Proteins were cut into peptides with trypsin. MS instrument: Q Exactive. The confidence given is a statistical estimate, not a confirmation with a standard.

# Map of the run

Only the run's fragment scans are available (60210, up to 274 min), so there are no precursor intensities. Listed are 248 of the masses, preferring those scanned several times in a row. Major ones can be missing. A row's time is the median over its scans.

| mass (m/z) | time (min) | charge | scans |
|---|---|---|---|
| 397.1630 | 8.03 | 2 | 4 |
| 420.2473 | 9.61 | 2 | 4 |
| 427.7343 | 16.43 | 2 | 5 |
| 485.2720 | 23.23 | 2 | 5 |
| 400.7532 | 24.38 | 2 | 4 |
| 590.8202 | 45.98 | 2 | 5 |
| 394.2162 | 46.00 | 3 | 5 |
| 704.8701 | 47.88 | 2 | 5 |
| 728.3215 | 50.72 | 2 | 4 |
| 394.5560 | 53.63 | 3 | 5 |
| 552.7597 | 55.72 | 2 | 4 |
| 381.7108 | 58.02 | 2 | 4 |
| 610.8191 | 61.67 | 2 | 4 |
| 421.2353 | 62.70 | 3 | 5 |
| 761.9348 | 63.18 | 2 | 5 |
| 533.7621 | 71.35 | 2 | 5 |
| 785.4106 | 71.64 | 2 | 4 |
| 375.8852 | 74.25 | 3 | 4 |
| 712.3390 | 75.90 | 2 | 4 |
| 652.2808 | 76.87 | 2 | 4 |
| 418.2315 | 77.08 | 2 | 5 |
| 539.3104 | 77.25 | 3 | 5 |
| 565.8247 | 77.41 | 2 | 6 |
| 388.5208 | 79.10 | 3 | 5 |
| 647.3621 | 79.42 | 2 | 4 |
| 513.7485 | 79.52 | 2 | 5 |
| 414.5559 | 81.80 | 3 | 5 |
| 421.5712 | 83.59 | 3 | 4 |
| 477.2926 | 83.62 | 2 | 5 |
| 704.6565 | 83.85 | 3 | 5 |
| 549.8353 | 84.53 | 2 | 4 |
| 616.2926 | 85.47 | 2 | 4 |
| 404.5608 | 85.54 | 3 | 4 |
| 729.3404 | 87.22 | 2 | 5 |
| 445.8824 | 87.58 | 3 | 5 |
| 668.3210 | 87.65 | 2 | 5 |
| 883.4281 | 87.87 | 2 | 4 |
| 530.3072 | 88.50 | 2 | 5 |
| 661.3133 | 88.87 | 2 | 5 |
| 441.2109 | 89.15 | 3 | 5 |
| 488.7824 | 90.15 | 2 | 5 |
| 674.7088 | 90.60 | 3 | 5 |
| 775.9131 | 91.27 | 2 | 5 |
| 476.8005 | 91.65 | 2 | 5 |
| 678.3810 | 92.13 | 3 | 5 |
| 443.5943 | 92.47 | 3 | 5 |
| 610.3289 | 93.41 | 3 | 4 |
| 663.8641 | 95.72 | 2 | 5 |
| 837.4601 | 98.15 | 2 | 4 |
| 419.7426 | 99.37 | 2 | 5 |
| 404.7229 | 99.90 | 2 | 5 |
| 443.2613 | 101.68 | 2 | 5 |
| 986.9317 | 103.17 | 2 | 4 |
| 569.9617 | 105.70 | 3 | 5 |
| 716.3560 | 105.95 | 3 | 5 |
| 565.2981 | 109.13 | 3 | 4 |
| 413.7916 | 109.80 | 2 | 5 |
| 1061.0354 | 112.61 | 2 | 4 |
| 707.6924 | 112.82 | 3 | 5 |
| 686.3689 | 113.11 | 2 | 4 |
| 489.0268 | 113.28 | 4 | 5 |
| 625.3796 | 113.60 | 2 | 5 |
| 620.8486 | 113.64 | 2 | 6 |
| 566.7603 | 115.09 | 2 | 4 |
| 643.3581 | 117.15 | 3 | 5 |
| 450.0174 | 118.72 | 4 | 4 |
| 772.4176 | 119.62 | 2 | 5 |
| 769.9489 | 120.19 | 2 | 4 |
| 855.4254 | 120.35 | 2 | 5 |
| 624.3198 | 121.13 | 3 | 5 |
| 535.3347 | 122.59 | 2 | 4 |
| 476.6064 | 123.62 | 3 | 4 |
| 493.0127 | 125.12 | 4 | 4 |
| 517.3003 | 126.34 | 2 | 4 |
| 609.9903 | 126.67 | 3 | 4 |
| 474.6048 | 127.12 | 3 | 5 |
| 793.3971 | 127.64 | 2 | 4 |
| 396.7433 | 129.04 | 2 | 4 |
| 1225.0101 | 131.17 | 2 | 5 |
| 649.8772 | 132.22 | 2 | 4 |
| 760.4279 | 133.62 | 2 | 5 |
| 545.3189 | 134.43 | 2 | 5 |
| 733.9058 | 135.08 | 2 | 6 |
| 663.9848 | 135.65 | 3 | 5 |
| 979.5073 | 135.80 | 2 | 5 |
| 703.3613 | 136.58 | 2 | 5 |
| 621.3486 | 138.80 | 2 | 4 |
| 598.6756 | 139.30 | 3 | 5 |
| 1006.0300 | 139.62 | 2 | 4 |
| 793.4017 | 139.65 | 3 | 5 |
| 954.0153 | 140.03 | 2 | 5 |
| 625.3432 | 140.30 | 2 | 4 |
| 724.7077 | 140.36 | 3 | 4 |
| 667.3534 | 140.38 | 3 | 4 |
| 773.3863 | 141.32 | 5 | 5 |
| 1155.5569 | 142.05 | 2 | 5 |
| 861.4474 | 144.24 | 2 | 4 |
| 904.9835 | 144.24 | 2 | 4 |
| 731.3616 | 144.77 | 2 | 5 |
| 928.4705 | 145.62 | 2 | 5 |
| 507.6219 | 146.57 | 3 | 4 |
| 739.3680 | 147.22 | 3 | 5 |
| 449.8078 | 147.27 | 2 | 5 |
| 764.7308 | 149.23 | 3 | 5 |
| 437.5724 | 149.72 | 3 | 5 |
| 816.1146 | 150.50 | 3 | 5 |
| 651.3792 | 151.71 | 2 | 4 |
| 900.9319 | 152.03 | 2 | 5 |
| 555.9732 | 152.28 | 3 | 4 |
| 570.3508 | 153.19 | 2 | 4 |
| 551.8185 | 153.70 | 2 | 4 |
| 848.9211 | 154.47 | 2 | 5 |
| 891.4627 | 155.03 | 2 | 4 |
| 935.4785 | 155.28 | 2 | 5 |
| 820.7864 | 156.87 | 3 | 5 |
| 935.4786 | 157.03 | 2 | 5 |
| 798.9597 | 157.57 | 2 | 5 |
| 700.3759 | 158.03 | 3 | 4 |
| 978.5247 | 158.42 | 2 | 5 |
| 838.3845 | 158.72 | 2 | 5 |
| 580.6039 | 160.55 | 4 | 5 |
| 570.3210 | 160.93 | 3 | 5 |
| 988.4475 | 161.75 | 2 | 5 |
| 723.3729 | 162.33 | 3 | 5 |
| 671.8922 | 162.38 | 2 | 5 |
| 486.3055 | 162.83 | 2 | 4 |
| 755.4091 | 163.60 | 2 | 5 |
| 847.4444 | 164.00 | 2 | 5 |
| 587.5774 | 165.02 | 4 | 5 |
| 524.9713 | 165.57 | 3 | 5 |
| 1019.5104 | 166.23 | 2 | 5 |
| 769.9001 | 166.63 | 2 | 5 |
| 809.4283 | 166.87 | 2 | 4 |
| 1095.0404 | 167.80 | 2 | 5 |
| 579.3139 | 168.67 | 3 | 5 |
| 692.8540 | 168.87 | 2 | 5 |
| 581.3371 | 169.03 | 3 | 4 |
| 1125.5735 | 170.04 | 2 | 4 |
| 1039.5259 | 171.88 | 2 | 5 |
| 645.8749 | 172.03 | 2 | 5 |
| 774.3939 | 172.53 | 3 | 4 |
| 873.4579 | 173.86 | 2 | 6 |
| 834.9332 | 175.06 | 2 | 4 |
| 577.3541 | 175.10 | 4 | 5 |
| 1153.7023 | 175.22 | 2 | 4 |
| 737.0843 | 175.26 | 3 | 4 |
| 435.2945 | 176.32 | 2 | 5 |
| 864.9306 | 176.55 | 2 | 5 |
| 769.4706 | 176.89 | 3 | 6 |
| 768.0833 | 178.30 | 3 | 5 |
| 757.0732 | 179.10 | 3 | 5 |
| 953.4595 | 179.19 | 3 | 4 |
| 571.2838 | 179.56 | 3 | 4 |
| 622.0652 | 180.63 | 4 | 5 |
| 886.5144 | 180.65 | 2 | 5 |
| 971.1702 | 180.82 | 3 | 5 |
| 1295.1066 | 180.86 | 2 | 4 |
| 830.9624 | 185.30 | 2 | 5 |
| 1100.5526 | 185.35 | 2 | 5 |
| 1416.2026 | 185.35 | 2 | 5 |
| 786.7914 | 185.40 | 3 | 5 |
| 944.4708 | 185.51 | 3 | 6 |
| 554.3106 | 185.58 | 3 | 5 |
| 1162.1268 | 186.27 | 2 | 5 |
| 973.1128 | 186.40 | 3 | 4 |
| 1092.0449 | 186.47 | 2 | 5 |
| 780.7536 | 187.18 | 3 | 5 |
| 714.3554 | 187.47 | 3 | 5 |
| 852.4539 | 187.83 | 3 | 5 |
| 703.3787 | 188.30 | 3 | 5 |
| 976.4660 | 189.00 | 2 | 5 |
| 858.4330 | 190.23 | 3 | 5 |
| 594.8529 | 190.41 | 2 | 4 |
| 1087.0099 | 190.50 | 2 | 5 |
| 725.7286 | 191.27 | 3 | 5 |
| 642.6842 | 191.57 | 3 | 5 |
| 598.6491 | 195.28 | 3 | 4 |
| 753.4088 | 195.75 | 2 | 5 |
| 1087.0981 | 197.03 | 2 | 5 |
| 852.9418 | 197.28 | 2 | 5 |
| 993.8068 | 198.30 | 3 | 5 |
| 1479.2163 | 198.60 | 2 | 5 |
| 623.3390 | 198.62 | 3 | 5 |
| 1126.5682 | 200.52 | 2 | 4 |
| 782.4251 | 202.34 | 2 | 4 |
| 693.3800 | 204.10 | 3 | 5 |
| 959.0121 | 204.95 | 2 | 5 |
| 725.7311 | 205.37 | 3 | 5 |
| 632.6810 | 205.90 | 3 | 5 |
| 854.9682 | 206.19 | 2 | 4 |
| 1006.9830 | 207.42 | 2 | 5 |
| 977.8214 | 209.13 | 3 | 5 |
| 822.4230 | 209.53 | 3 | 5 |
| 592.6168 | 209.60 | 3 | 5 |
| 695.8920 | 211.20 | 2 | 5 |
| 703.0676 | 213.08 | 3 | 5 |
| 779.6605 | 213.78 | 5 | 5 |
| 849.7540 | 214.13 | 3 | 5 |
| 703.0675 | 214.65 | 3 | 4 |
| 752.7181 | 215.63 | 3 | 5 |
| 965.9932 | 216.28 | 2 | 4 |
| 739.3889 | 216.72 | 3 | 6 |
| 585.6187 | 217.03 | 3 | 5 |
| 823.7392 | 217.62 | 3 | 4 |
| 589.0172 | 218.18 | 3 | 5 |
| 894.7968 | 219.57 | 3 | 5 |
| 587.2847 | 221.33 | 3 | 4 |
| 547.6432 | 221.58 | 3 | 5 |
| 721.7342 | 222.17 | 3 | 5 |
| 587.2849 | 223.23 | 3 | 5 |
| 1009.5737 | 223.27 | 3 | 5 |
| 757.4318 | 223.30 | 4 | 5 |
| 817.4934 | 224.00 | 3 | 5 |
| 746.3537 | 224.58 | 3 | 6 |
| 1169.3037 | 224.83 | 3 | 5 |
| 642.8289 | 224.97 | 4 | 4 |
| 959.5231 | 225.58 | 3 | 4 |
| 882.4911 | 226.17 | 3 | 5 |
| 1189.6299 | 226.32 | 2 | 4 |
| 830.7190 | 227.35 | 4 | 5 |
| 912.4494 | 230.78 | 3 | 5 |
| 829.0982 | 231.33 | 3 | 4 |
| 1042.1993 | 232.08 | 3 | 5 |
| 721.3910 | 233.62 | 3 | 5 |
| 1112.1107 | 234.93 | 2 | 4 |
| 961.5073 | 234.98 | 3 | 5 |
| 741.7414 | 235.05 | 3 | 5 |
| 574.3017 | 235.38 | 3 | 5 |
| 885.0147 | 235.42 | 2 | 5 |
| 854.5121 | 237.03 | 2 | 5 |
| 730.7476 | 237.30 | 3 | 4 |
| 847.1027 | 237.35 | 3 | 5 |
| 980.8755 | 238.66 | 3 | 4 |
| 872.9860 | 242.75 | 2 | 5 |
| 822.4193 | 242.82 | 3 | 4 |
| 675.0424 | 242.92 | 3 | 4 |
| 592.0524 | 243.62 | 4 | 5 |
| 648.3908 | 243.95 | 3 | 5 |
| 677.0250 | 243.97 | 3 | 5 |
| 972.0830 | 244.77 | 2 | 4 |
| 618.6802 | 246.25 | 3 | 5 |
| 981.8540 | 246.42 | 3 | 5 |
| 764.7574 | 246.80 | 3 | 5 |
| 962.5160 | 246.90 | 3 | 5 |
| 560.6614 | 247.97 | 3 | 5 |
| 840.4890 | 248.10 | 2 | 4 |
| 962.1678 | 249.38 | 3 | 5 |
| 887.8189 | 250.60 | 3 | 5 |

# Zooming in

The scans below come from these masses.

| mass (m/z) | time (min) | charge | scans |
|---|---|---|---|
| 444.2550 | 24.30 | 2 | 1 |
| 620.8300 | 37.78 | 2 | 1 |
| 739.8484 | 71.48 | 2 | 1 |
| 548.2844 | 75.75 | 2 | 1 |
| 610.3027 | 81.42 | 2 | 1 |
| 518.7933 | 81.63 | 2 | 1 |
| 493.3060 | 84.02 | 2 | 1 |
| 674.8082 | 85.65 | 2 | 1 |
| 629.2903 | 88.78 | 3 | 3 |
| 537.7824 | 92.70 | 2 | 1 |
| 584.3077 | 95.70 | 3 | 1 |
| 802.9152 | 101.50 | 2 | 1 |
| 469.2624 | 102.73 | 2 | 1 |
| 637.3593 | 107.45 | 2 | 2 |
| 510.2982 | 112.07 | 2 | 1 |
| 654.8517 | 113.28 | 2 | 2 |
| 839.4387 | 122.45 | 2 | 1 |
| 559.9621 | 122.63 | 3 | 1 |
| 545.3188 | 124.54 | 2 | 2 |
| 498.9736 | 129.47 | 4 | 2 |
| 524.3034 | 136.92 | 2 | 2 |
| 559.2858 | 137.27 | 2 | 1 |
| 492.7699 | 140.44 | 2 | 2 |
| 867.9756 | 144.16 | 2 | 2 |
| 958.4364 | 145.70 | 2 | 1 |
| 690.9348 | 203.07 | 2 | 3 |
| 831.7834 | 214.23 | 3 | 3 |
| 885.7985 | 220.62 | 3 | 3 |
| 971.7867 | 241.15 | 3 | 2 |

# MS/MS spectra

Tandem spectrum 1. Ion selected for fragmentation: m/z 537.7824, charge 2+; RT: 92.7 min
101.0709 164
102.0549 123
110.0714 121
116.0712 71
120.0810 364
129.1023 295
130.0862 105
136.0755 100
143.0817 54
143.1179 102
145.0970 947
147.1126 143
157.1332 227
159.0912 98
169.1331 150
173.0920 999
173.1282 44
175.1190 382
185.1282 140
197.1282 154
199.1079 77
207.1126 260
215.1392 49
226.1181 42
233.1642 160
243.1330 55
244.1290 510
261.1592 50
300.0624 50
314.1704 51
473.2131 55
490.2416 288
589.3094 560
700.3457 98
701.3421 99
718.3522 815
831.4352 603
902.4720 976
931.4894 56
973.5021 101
Peptide call: TAALEVWER
Certainty: firm
Peak annotations: 173.0920 [b2+] | 902.4720 [y7+] | 145.0970 [a2+] | 718.3522 [y5+] | 831.4352 [y6+] | 589.3094 [y4+] | 244.1290 [b3+] | 175.1190 [y1+] | 490.2416 [y3+] | 157.1332 [int AL-CO] | 185.1282 [int AL] | 102.0549 [immonium E] | 973.5021 [y8+] | 159.0912 [immonium W] | 700.3457 [y5-H2O+] | 243.1330 [int LE] | 473.2131 [y3-NH3+] | 143.0817 [int AA] | 314.1704 [int ALE] | 215.1392 [int LE-CO] | 226.1181 [b3-H2O+]

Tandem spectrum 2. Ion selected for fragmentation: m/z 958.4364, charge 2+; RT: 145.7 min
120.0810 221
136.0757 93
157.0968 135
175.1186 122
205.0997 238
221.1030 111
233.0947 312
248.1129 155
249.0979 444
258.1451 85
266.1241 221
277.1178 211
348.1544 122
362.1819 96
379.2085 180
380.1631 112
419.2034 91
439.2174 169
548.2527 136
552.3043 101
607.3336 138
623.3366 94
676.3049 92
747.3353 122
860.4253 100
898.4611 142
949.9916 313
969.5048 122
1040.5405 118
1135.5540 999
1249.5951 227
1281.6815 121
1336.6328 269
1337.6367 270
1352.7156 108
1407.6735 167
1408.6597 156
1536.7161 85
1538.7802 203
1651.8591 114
Peptide call: TMFEASNPNTSEWFVR
Certainty: firm
Peak annotations: 1135.5540 [y9+] | 233.0947 [b2+] | 1337.6367 [y11+ 13C] | 1336.6328 [y11+] | 205.0997 [a2+] | 1249.5951 [y10+] | 120.0810 [immonium F] | 1407.6735 [y12+] | 607.3336 [y4+] | 348.1544 [int FEA] | 175.1186 [y1+] | 380.1631 [b3+] | 1536.7161 [y13+]

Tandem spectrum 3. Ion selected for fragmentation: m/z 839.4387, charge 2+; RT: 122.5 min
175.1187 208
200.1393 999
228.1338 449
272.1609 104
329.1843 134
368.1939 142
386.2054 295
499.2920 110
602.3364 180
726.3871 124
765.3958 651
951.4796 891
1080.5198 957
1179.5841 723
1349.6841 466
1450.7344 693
Peptide call: NITGLVEWYGQNKR
Certainty: firm
Peak annotations: 200.1393 [a2+] | 1080.5198 [y8+] | 951.4796 [y7+] | 1179.5841 [y9+] | 1450.7344 [y12+] | 765.3958 [y6+] | 1349.6841 [y11+] | 228.1338 [b2+] | 386.2054 [b4+] | 175.1187 [y1+] | 602.3364 [y5+] | 368.1939 [b4-H2O+] | 329.1843 [b3+] | 499.2920 [b5+] | 272.1609 [int ITG]

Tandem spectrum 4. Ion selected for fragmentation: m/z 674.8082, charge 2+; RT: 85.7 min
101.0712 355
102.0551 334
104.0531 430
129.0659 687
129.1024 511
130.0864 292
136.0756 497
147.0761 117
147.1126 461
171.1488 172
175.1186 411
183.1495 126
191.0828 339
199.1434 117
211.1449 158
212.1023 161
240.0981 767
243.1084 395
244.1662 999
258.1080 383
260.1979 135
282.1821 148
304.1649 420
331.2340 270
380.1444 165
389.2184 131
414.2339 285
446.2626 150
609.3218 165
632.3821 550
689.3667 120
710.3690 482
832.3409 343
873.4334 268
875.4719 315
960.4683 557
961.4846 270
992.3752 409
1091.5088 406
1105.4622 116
Peptide call: EQMSYTYDALK
Certainty: firm
Peak annotations: 240.0981 [b2-H2O+] | 960.4683 [y8+] | 129.1024 [y1-H2O+] | 136.0756 [immonium Y] | 710.3690 [y6+] | 147.1126 [y1+] | 104.0531 [immonium M] | 1091.5088 [y9+] | 258.1080 [b2+] | 101.0712 [immonium Q] | 102.0551 [a1+] | 130.0864 [y1-NH3+] | 331.2340 [y3+] | 873.4334 [y7+] | 380.1444 [int TYD] | 609.3218 [y5+] | 446.2626 [y4+] | 260.1979 [y2+]

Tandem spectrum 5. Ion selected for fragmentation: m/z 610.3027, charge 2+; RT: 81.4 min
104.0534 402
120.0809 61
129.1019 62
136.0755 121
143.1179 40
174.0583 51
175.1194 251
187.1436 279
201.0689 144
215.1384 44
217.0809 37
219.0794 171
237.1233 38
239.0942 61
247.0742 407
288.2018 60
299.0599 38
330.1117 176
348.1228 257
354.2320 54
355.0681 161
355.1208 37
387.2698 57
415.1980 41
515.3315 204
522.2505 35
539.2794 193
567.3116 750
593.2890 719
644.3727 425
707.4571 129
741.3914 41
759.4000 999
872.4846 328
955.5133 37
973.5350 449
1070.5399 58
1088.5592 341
Peptide call: MDTLDEQVIR
Certainty: firm
Peak annotations: 759.4000 [y6+] | 973.5350 [y8+] | 644.3727 [y5+] | 247.0742 [b2+] | 104.0534 [immonium M] | 1088.5592 [y9+] | 872.4846 [y7+] | 187.1436 [int TL-CO] | 348.1228 [b3+] | 175.1194 [y1+] | 515.3315 [y4+] | 330.1117 [b3-H2O+] | 219.0794 [a2+] | 288.2018 [y2+] | 1070.5399 [y9-H2O+] | 387.2698 [y3+] | 215.1384 [int TL] | 741.3914 [y6-H2O+] | 955.5133 [y8-H2O+] | 217.0809 [int DT]

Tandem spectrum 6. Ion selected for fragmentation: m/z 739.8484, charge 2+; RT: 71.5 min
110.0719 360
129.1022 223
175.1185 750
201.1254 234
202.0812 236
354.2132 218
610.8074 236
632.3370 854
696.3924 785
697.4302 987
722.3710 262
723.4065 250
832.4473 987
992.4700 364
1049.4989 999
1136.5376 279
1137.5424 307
Peptide call: no confident match

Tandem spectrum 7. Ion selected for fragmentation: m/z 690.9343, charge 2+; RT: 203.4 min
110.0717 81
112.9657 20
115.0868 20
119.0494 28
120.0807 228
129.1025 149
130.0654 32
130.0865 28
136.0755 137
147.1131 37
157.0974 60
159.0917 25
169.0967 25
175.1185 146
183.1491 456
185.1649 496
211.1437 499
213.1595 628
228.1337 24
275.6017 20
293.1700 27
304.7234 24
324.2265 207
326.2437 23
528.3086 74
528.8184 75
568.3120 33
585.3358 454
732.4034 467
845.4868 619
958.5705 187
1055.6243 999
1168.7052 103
Peptide call: VILPIIFPALER
Certainty: firm
Peak annotations: 1055.6243 [y9+] | 213.1595 [b2+] | 845.4868 [y7+] | 211.1437 [int LP] | 185.1649 [a2+] | 732.4034 [y6+] | 183.1491 [int LP-CO] | 585.3358 [y5+] | 120.0807 [immonium F] | 324.2265 [int ILP] | 958.5705 [y8+] | 175.1185 [y1+] | 1168.7052 [y10+] | 568.3120 [y5-NH3+] | 169.0967 [int PA] | 326.2437 [b3+]

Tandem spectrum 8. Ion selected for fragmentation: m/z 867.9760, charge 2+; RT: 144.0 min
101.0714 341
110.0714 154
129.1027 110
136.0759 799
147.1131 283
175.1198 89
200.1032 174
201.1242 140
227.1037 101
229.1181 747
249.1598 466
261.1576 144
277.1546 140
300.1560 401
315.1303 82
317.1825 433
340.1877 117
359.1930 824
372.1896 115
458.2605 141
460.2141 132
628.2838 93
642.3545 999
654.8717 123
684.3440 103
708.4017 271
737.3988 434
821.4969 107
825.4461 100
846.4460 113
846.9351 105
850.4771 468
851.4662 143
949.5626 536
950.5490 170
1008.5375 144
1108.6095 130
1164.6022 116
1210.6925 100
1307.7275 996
Peptide call: LDAQPELFIHIVPDK
Certainty: firm
Peak annotations: 1307.7275 [y11+] | 359.1930 [y3+] | 229.1181 [b2+] | 737.3988 [b13++] | 300.1560 [b3+] | 101.0714 [immonium Q] | 147.1131 [y1+] | 708.4017 [y6+] | 200.1032 [int AQ] | 950.5490 [y8-H2O+] | 110.0714 [immonium H] | 261.1576 [int LF] | 458.2605 [y4+] | 201.1242 [a2+] | 340.1877 [int PEL] | 1164.6022 [b10+] | 129.1027 [y1-H2O+] | 821.4969 [y7+] | 227.1037 [int PE] | 1210.6925 [y10+] | 315.1303 [int DAQ]

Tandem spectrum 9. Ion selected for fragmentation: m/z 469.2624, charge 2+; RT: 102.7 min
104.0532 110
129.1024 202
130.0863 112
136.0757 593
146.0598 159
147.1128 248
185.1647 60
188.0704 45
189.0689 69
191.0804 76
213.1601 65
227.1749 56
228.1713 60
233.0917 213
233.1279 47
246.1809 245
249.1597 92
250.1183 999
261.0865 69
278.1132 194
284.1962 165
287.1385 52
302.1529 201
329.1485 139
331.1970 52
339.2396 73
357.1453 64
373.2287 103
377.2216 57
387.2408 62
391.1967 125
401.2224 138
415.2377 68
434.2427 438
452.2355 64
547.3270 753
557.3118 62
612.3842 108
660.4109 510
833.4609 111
Peptide call: NYILGMVK
Certainty: firm
Peak annotations: 250.1183 [a2+] | 547.3270 [y5+] | 136.0757 [immonium Y] | 660.4109 [y6+] | 434.2427 [y4+] | 147.1128 [y1+] | 246.1809 [y2+] | 129.1024 [y1-H2O+] | 302.1529 [int LGM] | 278.1132 [b2+] | 284.1962 [int ILG] | 401.2224 [int LGMV] | 391.1967 [b3+] | 130.0863 [y1-NH3+] | 104.0532 [immonium M] | 261.0865 [b2-NH3+] | 189.0689 [int GM] | 415.2377 [int ILGM] | 228.1713 [y2-H2O+] | 377.2216 [y3+] | 227.1749 [int IL]

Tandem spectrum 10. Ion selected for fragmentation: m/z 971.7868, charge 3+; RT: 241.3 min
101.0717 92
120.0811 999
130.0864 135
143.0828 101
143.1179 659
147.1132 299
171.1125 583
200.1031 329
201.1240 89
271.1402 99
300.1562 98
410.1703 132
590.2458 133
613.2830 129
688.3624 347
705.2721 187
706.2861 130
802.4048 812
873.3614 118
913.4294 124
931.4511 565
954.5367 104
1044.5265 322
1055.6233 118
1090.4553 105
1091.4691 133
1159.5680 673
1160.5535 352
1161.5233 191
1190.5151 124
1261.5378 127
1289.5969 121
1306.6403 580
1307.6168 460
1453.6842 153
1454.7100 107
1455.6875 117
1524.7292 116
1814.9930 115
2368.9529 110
Peptide call: GLEPSEFEDSVAQAFFDLENGNQELK
Certainty: firm
Peak annotations: 120.0811 [immonium F] | 802.4048 [y7+] | 1159.5680 [y10+] | 143.1179 [a2+] | 171.1125 [b2+] | 1306.6403 [y11+] | 931.4511 [y8+] | 1307.6168 [y23++] | 688.3624 [y6+] | 200.1031 [int AQ] | 1044.5265 [y9+] | 147.1132 [y1+] | 705.2721 [int PSEFED] | 1453.6842 [y12+] | 130.0864 [y1-NH3+] | 590.2458 [int PSEFE] | 1091.4691 [b10+] | 410.1703 [int FFD] | 613.2830 [b6+] | 1261.5378 [b12+] | 913.4294 [y8-H2O+] | 1190.5151 [b11+] | 1289.5969 [y11-NH3+] | 1524.7292 [y13+] | 271.1402 [int AQA] | 300.1562 [b3+] | 101.0717 [immonium Q]

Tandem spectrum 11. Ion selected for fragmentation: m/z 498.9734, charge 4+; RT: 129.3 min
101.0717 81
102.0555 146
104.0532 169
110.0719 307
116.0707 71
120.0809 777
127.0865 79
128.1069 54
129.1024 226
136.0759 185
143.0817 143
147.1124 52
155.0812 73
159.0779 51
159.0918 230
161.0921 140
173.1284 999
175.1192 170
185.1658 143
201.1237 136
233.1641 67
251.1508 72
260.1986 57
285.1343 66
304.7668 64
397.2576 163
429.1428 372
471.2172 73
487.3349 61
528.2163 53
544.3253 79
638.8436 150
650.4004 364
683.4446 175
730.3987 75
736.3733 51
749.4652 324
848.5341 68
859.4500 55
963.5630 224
Peptide call: TSSMHC[+57.0215]FEGPEWFHLK
Certainty: good
Peak annotations: 120.0809 [immonium F] | 110.0719 [immonium H] | 159.0918 [immonium W] | 129.1024 [y1-H2O+] | 104.0532 [immonium M] | 397.2576 [y3+] | 102.0555 [immonium E] | 161.0921 [a2+] | 544.3253 [y4+] | 730.3987 [y5+] | 471.2172 [int WFH] | 260.1986 [y2+] | 859.4500 [y6+] | 147.1124 [y1+]

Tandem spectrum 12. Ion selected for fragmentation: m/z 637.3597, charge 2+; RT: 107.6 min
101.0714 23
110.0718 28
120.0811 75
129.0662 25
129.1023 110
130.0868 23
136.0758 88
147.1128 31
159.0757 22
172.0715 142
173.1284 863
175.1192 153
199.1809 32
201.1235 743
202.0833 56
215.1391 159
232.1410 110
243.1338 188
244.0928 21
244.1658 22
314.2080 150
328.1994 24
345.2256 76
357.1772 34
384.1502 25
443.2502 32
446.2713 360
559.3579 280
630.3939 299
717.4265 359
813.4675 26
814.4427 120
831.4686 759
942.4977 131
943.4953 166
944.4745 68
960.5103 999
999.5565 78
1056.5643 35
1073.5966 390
Peptide call: SLLENSAITLGR
Certainty: firm
Peak annotations: 960.5103 [y9+] | 173.1284 [a2+] | 831.4686 [y8+] | 201.1235 [b2+] | 1073.5966 [y10+] | 446.2713 [y4+] | 717.4265 [y7+] | 630.3939 [y6+] | 559.3579 [y5+] | 243.1338 [int LE] | 215.1391 [int IT] | 175.1192 [y1+] | 314.2080 [b3+] | 942.4977 [y9-H2O+] | 814.4427 [y8-NH3+] | 232.1410 [y2+] | 345.2256 [y3+] | 202.0833 [int NS] | 1056.5643 [y10-NH3+] | 357.1772 [int LEN] | 443.2502 [b4+] | 328.1994 [y3-NH3+] | 159.0757 [int SA] | 244.0928 [int EN]

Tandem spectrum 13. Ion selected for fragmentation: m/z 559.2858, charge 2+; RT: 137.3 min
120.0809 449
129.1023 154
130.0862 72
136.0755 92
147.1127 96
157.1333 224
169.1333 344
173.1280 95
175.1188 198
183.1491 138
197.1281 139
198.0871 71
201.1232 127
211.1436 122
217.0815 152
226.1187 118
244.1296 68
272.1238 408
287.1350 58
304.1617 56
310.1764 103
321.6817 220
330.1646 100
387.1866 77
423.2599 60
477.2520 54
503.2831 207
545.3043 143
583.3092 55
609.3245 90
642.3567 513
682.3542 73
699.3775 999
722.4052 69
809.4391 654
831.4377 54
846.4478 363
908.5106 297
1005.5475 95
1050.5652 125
Peptide call: [+43.0058]-TAALEVWER
Certainty: tentative
Peak annotations: 175.1188 [y1+] | 198.0871 [b2-H2O+] | 287.1350 [b3+] | 304.1617 [y2+] | 831.4377 [y6+]

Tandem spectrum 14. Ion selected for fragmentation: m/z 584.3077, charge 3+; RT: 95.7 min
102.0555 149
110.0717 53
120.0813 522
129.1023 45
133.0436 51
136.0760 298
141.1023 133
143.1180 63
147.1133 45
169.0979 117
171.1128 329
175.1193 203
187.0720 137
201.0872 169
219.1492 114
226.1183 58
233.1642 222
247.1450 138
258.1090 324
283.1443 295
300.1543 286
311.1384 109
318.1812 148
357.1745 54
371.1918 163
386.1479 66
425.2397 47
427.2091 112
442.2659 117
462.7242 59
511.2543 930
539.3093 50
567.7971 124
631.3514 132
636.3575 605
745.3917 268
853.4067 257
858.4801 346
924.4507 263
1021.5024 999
Peptide call: LGEAVFIPAGC[+57.0215]PHQVR
Certainty: firm
Peak annotations: 1021.5024 [y9+] | 511.2543 [y9++] | 636.3575 [y5+] | 120.0813 [immonium F] | 171.1128 [b2+] | 258.1090 [int GEA] | 300.1543 [b3+] | 924.4507 [y8+] | 853.4067 [y7+] | 175.1193 [y1+] | 201.0872 [int EA] | 371.1918 [b4+] | 102.0555 [immonium E] | 318.1812 [int AVF] | 247.1450 [int VF] | 187.0720 [int GE] | 141.1023 [int PA-CO] | 567.7971 [y10++] | 169.0979 [int PA] | 219.1492 [int VF-CO] | 427.2091 [y7++] | 386.1479 [int PAGC[+57.0215]] | 143.1180 [a2+] | 462.7242 [y8++] | 226.1183 [int PAG] | 357.1745 [int GEAV] | 110.0717 [immonium H] | 133.0436 [immonium C(cam)] | 539.3093 [y4+]

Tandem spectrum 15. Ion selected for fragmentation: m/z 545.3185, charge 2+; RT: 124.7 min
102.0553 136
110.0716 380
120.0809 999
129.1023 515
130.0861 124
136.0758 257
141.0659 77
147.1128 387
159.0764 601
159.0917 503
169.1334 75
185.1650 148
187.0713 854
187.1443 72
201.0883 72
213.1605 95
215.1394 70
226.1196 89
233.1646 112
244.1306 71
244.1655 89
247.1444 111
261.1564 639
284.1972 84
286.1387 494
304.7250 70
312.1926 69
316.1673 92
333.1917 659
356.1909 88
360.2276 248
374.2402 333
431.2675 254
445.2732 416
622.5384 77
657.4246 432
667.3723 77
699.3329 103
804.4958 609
Peptide call: DAVFIVALNK
Certainty: firm
Peak annotations: 120.0809 [immonium F] | 187.0713 [b2+] | 261.1564 [y2+] | 804.4958 [y7+] | 159.0764 [a2+] | 129.1023 [y1-H2O+] | 286.1387 [b3+] | 657.4246 [y6+] | 445.2732 [y4+] | 147.1128 [y1+] | 374.2402 [y3+] | 431.2675 [int AVFI] | 360.2276 [int VFI] | 185.1650 [int IV-CO] | 130.0861 [y1-NH3+] | 247.1444 [int VF] | 213.1605 [int IV] | 284.1972 [int IVA] | 244.1306 [y2-NH3+]

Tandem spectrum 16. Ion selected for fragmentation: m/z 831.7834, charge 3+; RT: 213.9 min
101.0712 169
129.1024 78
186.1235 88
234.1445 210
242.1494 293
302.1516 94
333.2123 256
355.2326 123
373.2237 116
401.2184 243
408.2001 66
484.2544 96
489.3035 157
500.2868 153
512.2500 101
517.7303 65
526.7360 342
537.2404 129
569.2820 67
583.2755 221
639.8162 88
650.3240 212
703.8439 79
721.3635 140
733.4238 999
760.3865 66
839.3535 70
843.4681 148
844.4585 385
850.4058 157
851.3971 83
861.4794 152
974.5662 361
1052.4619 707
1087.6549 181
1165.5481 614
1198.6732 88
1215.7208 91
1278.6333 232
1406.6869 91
Peptide call: NVGHEIAEADLLQLLQPFGNVSK at M+1
Certainty: fair
Peak annotations: 333.2123 [y3+] | 650.3240 [b6+] | 234.1445 [y2+] | 101.0712 [immonium Q] | 850.4058 [b8+] | 721.3635 [b7+] | 537.2404 [b5+] | 186.1235 [a2+] | 129.1024 [y1-H2O+] | 408.2001 [b4+]

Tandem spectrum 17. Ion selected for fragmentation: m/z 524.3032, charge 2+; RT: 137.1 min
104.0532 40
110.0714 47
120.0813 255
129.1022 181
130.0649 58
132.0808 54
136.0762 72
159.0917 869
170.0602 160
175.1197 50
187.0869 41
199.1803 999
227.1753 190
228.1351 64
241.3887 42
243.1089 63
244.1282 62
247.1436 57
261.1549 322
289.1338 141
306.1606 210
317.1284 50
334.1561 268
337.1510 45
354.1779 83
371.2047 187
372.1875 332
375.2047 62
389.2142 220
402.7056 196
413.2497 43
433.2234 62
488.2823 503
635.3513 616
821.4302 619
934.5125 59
Peptide call: LLWFVQNK
Certainty: firm
Peak annotations: 199.1803 [a2+] | 159.0917 [immonium W] | 821.4302 [y6+] | 635.3513 [y5+] | 488.2823 [y4+] | 372.1875 [y3-NH3+] | 261.1549 [y2+] | 334.1561 [int WF] | 120.0813 [immonium F] | 389.2142 [y3+] | 306.1606 [int WF-CO] | 402.7056 [y6-NH3++] | 227.1753 [b2+] | 371.2047 [y3-H2O+] | 129.1022 [y1-H2O+] | 228.1351 [int VQ] | 243.1089 [int QN] | 433.2234 [int WFV] | 375.2047 [int FVQ] | 244.1282 [y2-NH3+] | 934.5125 [y7+] | 247.1436 [int FV] | 413.2497 [b3+]

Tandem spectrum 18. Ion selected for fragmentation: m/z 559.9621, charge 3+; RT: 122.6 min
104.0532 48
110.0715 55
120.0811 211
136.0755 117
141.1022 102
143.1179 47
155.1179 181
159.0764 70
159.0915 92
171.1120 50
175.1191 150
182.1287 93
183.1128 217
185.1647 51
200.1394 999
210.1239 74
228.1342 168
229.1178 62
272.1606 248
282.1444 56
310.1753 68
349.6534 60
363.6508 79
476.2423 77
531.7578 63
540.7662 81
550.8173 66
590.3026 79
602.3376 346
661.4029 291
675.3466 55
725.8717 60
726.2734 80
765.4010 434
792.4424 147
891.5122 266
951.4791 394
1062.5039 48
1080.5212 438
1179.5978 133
The same neutral mass as scan 3, at another charge and at about the same time. Shared peaks include that scan's b2+, y1+, y5+, y6+, y7+, y8+ and y9+.
Peptide call: NITGLVEWYGQNKR
Certainty: firm
Peak annotations: 200.1394 [a2+] | 1080.5212 [y8+] | 765.4010 [y6+] | 951.4791 [y7+] | 602.3376 [y5+] | 272.1606 [int ITG] | 228.1342 [b2+] | 175.1191 [y1+] | 1179.5978 [y9+] | 136.0755 [immonium Y] | 159.0915 [immonium W] | 540.7662 [y8++] | 590.3026 [y9++] | 476.2423 [y7++] | 210.1239 [b2-H2O+] | 159.0764 [int TG] | 531.7578 [y8-H2O++] | 229.1178 [int VE] | 725.8717 [y12++] | 675.3466 [y11++] | 171.1120 [int GL] | 1062.5039 [y8-H2O+] | 143.1179 [int GL-CO]

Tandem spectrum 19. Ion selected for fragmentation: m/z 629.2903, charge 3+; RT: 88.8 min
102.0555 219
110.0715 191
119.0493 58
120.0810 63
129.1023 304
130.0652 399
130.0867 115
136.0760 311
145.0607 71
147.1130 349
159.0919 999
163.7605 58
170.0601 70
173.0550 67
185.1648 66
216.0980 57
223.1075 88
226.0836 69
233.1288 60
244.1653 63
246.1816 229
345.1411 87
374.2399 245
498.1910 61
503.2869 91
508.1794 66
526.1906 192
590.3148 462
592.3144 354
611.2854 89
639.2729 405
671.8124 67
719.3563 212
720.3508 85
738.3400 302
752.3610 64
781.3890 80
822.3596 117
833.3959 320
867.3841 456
Peptide call: DGESHLVEWNESEGAVK
Certainty: firm
Peak annotations: 159.0919 [immonium W] | 590.3148 [y6+] | 867.3841 [b8+] | 639.2729 [b6+] | 147.1130 [y1+] | 833.3959 [y8+] | 129.1023 [y1-H2O+] | 738.3400 [b7+] | 374.2399 [y4+] | 246.1816 [y2+] | 102.0555 [immonium E] | 719.3563 [y7+] | 526.1906 [b5+] | 110.0715 [immonium H] | 130.0867 [y1-NH3+] | 503.2869 [y5+] | 345.1411 [int SEGA] | 145.0607 [a2+] | 173.0550 [b2+] | 508.1794 [b5-H2O+] | 498.1910 [a5+]

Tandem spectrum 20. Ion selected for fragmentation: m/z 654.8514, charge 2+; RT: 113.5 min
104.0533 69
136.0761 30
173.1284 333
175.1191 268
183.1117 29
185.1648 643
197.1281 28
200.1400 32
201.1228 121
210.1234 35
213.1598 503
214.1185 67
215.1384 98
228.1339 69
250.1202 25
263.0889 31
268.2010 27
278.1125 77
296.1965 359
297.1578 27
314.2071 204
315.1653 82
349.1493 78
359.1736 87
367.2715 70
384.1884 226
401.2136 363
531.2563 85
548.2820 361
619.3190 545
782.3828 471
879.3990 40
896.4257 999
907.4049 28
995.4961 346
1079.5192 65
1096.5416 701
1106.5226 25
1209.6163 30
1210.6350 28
Peptide call: VLTVNYAFPER
Certainty: firm
Peak annotations: 896.4257 [y7+] | 1096.5416 [y9+] | 185.1648 [a2+] | 619.3190 [y5+] | 213.1598 [b2+] | 782.3828 [y6+] | 401.2136 [y3+] | 548.2820 [y4+] | 296.1965 [b3-H2O+] | 995.4961 [y8+] | 173.1284 [int TV-CO] | 175.1191 [y1+] | 384.1884 [y3-NH3+] | 314.2071 [b3+] | 201.1228 [int TV] | 215.1384 [int LT] | 531.2563 [y4-NH3+] | 315.1653 [int TVN] | 349.1493 [int NYA] | 278.1125 [int NY] | 214.1185 [int VN] | 1079.5192 [y9-NH3+] | 879.3990 [y7-NH3+] | 136.0761 [immonium Y] | 1209.6163 [y10+] | 183.1117 [int TV-H2O] | 197.1281 [int LT-H2O] | 297.1578 [int TVN-H2O] | 250.1202 [int NY-CO]

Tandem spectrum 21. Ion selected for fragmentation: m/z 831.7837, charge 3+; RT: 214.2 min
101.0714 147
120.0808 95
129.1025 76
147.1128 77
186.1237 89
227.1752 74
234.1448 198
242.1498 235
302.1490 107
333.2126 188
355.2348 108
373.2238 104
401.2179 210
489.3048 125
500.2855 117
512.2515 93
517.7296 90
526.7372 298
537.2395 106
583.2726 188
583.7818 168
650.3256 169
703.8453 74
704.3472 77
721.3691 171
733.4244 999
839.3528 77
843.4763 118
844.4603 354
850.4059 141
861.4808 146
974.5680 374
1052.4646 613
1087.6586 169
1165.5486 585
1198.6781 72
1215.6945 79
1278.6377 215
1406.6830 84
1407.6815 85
Peptide call: NVGHEIAEADLLQLLQPFGNVSK at M+1
Certainty: fair
Peak annotations: 234.1448 [y2+] | 333.2126 [y3+] | 721.3691 [b7+] | 650.3256 [b6+] | 101.0714 [immonium Q] | 850.4059 [b8+] | 537.2395 [b5+] | 120.0808 [immonium F] | 186.1237 [a2+] | 147.1128 [y1+] | 129.1025 [y1-H2O+]

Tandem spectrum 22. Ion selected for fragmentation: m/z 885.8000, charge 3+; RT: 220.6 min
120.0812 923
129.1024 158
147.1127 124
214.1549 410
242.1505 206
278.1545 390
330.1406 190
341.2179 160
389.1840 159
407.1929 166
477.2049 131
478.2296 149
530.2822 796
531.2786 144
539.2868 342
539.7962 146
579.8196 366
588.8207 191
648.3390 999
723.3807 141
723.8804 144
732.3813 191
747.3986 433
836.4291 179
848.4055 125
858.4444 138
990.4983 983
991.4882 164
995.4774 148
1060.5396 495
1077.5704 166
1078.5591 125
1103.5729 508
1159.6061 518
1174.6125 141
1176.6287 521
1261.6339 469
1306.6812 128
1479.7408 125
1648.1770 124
Peptide call: QLVSQGHVLDVFASALDQVGLAEMK
Certainty: firm
Peak annotations: 648.3390 [y6+] | 990.4983 [y9+] | 120.0812 [immonium F] | 530.2822 [b10-H2O++] | 1176.6287 [b11+] | 1159.6061 [b11-NH3+] | 1103.5729 [y10+] | 1060.5396 [b10-NH3+] | 1261.6339 [y12+] | 747.3986 [y7+] | 214.1549 [a2+] | 278.1545 [y2+] | 579.8196 [b11-H2O++] | 539.2868 [b10++] | 242.1505 [b2+] | 588.8207 [b11++] | 732.3813 [b7-H2O+] | 407.1929 [y3+] | 1077.5704 [b10+] | 341.2179 [b3+] | 389.1840 [y3-H2O+] | 129.1024 [y1-H2O+] | 478.2296 [y4+] | 1174.6125 [y11+] | 858.4444 [y8-NH3+] | 1306.6812 [b12-NH3+] | 1479.7408 [y14+] | 147.1127 [y1+]

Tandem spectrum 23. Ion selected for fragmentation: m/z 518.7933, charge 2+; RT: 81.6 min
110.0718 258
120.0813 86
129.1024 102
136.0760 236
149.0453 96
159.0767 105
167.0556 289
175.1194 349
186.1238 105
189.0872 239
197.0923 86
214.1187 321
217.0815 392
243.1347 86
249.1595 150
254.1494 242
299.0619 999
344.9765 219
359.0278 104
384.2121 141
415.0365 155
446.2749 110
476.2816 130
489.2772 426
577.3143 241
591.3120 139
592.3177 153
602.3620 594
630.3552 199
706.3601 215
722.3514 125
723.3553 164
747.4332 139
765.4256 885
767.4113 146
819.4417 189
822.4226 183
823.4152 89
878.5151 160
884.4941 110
Peptide call: GTIYLSNIR
Certainty: firm
Peak annotations: 765.4256 [y6+] | 602.3620 [y5+] | 489.2772 [y4+] | 175.1194 [y1+] | 254.1494 [b3-H2O+] | 136.0760 [immonium Y] | 878.5151 [y7+] | 159.0767 [b2+]

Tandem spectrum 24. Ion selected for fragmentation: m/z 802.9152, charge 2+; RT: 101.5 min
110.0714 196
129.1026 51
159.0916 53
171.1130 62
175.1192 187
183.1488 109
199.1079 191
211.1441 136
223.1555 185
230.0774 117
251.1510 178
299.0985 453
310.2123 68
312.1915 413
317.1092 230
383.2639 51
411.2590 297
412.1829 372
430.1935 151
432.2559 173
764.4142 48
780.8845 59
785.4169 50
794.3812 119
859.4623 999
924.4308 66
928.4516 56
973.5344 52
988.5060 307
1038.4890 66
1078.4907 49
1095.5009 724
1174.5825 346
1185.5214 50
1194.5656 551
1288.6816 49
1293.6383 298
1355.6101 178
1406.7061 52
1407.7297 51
Peptide call: TPIVVGNC[+57.0215]TGFAVNR
Certainty: firm
Peak annotations: 1095.5009 [y10+] | 1194.5656 [y11+] | 312.1915 [b3+] | 1293.6383 [y12+] | 411.2590 [b4+] | 199.1079 [b2+] | 175.1192 [y1+] | 310.2123 [int PIV] | 924.4308 [y8+] | 1038.4890 [y9+] | 171.1130 [a2+] | 1406.7061 [y13+] | 383.2639 [a4+] | 1078.4907 [y10-NH3+] | 764.4142 [y7+]

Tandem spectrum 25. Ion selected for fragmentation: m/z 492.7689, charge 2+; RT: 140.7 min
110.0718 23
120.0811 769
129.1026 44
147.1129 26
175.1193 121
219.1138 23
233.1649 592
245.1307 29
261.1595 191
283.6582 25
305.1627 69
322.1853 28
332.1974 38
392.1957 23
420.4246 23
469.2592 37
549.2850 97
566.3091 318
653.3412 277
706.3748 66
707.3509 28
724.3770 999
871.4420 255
Peptide call: LFASPFFR
Certainty: firm
Peak annotations: 724.3770 [y6+] | 120.0811 [immonium F] | 233.1649 [a2+] | 566.3091 [y4+] | 653.3412 [y5+] | 871.4420 [y7+] | 261.1595 [b2+] | 175.1193 [y1+] | 549.2850 [y4-NH3+] | 305.1627 [y2-NH3+] | 706.3748 [y6-H2O+] | 332.1974 [b3+] | 469.2592 [y3+] | 245.1307 [int PF] | 322.1853 [y2+] | 707.3509 [y6-NH3+] | 283.6582 [y4++] | 392.1957 [int PFF] | 219.1138 [int FA]

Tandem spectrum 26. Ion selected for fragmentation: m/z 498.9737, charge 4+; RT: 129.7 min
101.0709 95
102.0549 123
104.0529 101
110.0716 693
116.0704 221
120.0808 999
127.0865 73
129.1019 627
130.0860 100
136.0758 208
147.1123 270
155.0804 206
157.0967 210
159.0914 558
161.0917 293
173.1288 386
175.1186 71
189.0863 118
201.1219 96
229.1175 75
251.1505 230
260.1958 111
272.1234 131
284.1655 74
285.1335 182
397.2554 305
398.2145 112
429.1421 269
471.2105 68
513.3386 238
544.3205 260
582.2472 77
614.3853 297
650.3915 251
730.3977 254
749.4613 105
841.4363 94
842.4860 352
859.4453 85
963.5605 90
The same precursor as scan 11 and at about the same time. The peaks in common include that scan's y1+, y2+, y3+, y4+, y5+ and y6+.
Peptide call: TSSMHC[+57.0215]FEGPEWFHLK
Certainty: good
Peak annotations: 120.0808 [immonium F] | 110.0716 [immonium H] | 129.1019 [y1-H2O+] | 159.0914 [immonium W] | 397.2554 [y3+] | 161.0917 [a2+] | 147.1123 [y1+] | 544.3205 [y4+] | 730.3977 [y5+] | 251.1505 [int HL] | 155.0804 [int GP] | 285.1335 [int FH] | 102.0549 [immonium E] | 189.0863 [b2+] | 398.2145 [int FHL] | 260.1958 [y2+] | 104.0529 [immonium M] | 130.0860 [y1-NH3+] | 841.4363 [y6-H2O+] | 859.4453 [y6+] | 127.0865 [int GP-CO] | 471.2105 [int WFH]

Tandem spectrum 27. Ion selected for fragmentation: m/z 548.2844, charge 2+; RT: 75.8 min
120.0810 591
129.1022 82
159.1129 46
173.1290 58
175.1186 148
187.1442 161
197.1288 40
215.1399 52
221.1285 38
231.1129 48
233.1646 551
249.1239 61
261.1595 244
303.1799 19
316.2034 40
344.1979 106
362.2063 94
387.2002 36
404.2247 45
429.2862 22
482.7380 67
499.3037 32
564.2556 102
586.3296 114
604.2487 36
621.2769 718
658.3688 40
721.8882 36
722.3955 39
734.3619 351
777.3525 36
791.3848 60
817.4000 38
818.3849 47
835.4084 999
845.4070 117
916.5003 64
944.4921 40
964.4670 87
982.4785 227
Peptide call: IFTLGC[+57.0215]TQR
Certainty: firm
Peak annotations: 835.4084 [y7+] | 621.2769 [y5+] | 120.0810 [immonium F] | 233.1646 [a2+] | 734.3619 [y6+] | 261.1595 [b2+] | 982.4785 [y8+] | 187.1442 [int TL-CO] | 175.1186 [y1+] | 344.1979 [b3-H2O+] | 564.2556 [y4+] | 362.2063 [b3+] | 964.4670 [y8-H2O+] | 482.7380 [y8-H2O++] | 249.1239 [int FT] | 215.1399 [int TL] | 231.1129 [int FT-H2O] | 818.3849 [y7-NH3+] | 404.2247 [y3+] | 197.1288 [int TL-H2O] | 221.1285 [int FT-CO] | 817.4000 [y7-H2O+] | 604.2487 [y5-NH3+] | 387.2002 [y3-NH3+] | 303.1799 [y2+]

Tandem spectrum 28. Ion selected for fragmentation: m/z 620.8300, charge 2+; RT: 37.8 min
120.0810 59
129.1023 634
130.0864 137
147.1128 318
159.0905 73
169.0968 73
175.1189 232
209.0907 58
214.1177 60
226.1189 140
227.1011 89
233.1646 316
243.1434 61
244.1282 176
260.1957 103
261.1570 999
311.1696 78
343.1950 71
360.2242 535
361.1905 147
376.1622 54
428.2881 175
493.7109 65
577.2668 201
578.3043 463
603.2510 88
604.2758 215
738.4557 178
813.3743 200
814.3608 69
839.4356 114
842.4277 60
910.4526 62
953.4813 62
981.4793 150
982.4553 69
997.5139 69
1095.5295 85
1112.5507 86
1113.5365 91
Peptide call: KDDGSPVNPAIK
Certainty: firm
Peak annotations: 129.1023 [y1-H2O+] | 147.1128 [y1+] | 813.3743 [b8+] | 738.4557 [y7+] | 244.1282 [b2+] | 428.2881 [y4+] | 981.4793 [b10+] | 226.1189 [b2-H2O+] | 130.0864 [y1-NH3+] | 260.1957 [y2+] | 227.1011 [b2-NH3+] | 1112.5507 [y11+] | 1095.5295 [y11-NH3+] | 311.1696 [int PVN] | 997.5139 [y10+]

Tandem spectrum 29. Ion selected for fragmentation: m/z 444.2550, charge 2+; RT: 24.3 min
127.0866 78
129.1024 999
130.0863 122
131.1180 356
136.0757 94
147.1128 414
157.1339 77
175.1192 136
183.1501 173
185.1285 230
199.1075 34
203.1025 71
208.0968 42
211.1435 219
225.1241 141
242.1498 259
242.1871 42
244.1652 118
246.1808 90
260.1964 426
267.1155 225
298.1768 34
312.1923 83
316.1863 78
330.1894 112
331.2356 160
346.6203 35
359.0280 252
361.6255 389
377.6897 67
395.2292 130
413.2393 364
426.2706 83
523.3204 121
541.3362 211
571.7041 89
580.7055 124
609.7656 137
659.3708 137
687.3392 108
Peptide call: unassigned

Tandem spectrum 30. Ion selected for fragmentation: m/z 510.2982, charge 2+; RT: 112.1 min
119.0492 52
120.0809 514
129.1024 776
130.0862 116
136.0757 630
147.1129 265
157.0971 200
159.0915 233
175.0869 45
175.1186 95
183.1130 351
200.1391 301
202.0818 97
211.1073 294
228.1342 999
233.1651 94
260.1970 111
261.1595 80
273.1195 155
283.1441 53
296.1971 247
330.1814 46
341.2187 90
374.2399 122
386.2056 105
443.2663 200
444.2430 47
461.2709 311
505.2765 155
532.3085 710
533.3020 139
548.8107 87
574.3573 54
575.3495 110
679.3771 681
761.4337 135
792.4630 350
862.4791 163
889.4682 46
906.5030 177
Peptide call: LNLFASNLK
Certainty: firm
Peak annotations: 228.1342 [b2+] | 129.1024 [y1-H2O+] | 532.3085 [y5+] | 679.3771 [y6+] | 120.0809 [immonium F] | 792.4630 [y7+] | 461.2709 [y4+] | 200.1391 [a2+] | 211.1073 [b2-NH3+] | 147.1129 [y1+] | 443.2663 [y4-H2O+] | 906.5030 [y8+] | 273.1195 [int ASN] | 374.2399 [y3+] | 130.0862 [y1-NH3+] | 260.1970 [y2+] | 386.2056 [int ASNL] | 202.0818 [int SN] | 233.1651 [int LF-CO] | 341.2187 [b3+] | 261.1595 [int LF] | 444.2430 [y4-NH3+]

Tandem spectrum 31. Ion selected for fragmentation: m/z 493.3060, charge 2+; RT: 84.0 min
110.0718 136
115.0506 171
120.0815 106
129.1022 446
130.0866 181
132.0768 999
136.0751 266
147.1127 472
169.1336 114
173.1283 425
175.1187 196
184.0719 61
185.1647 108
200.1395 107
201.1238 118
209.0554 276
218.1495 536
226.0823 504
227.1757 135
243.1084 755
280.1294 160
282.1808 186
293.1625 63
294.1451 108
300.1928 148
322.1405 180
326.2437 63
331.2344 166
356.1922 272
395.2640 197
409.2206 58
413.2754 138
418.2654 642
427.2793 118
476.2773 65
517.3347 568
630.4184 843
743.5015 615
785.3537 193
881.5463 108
Peptide call: NQLLVSIAK
Certainty: firm
Peak annotations: 630.4184 [y6+] | 243.1084 [b2+] | 418.2654 [y4+] | 743.5015 [y7+] | 517.3347 [y5+] | 218.1495 [y2+] | 226.0823 [b2-NH3+] | 147.1127 [y1+] | 129.1022 [y1-H2O+] | 356.1922 [b3+] | 282.1808 [int LVS-H2O] | 130.0866 [y1-NH3+] | 331.2344 [y3+] | 300.1928 [int LVS] | 413.2754 [int LLVS] | 227.1757 [int LL] | 427.2793 [y8-H2O++] | 201.1238 [y2-NH3+] | 200.1395 [y2-H2O+] | 326.2437 [int LLV]

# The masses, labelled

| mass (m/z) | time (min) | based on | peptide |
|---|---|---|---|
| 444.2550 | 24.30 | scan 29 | unlabelled |
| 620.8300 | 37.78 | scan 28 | KDDGSPVNPAIK |
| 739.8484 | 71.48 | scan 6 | unlabelled |
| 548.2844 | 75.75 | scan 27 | IFTLGC[+57.0215]TQR |
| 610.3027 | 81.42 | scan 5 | MDTLDEQVIR |
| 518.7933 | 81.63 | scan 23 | GTIYLSNIR |
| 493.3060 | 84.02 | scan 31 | NQLLVSIAK |
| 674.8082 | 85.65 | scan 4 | EQMSYTYDALK |
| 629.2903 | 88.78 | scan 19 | DGESHLVEWNESEGAVK |
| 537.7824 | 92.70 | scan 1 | TAALEVWER |
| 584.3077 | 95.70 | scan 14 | LGEAVFIPAGC[+57.0215]PHQVR |
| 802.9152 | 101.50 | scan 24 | TPIVVGNC[+57.0215]TGFAVNR |
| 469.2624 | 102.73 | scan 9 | NYILGMVK |
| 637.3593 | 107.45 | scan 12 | SLLENSAITLGR |
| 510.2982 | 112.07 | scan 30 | LNLFASNLK |
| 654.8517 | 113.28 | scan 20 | VLTVNYAFPER |
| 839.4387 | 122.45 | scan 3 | NITGLVEWYGQNKR |
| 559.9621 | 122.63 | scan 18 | NITGLVEWYGQNKR |
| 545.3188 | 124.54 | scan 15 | DAVFIVALNK |
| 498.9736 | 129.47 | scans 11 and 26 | TSSMHC[+57.0215]FEGPEWFHLK |
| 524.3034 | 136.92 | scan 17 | LLWFVQNK |
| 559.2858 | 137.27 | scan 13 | [+43.0058]-TAALEVWER (only a guess) |
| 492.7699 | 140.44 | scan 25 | LFASPFFR |
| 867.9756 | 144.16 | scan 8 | LDAQPELFIHIVPDK |
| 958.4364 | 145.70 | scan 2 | TMFEASNPNTSEWFVR |
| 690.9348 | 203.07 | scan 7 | VILPIIFPALER |
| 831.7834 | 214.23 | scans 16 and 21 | NVGHEIAEADLLQLLQPFGNVSK at M+1 (uncertain) |
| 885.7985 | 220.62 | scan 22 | QLVSQGHVLDVFASALDQVGLAEMK |
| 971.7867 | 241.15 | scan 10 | GLEPSEFEDSVAQAFFDLENGNQELK |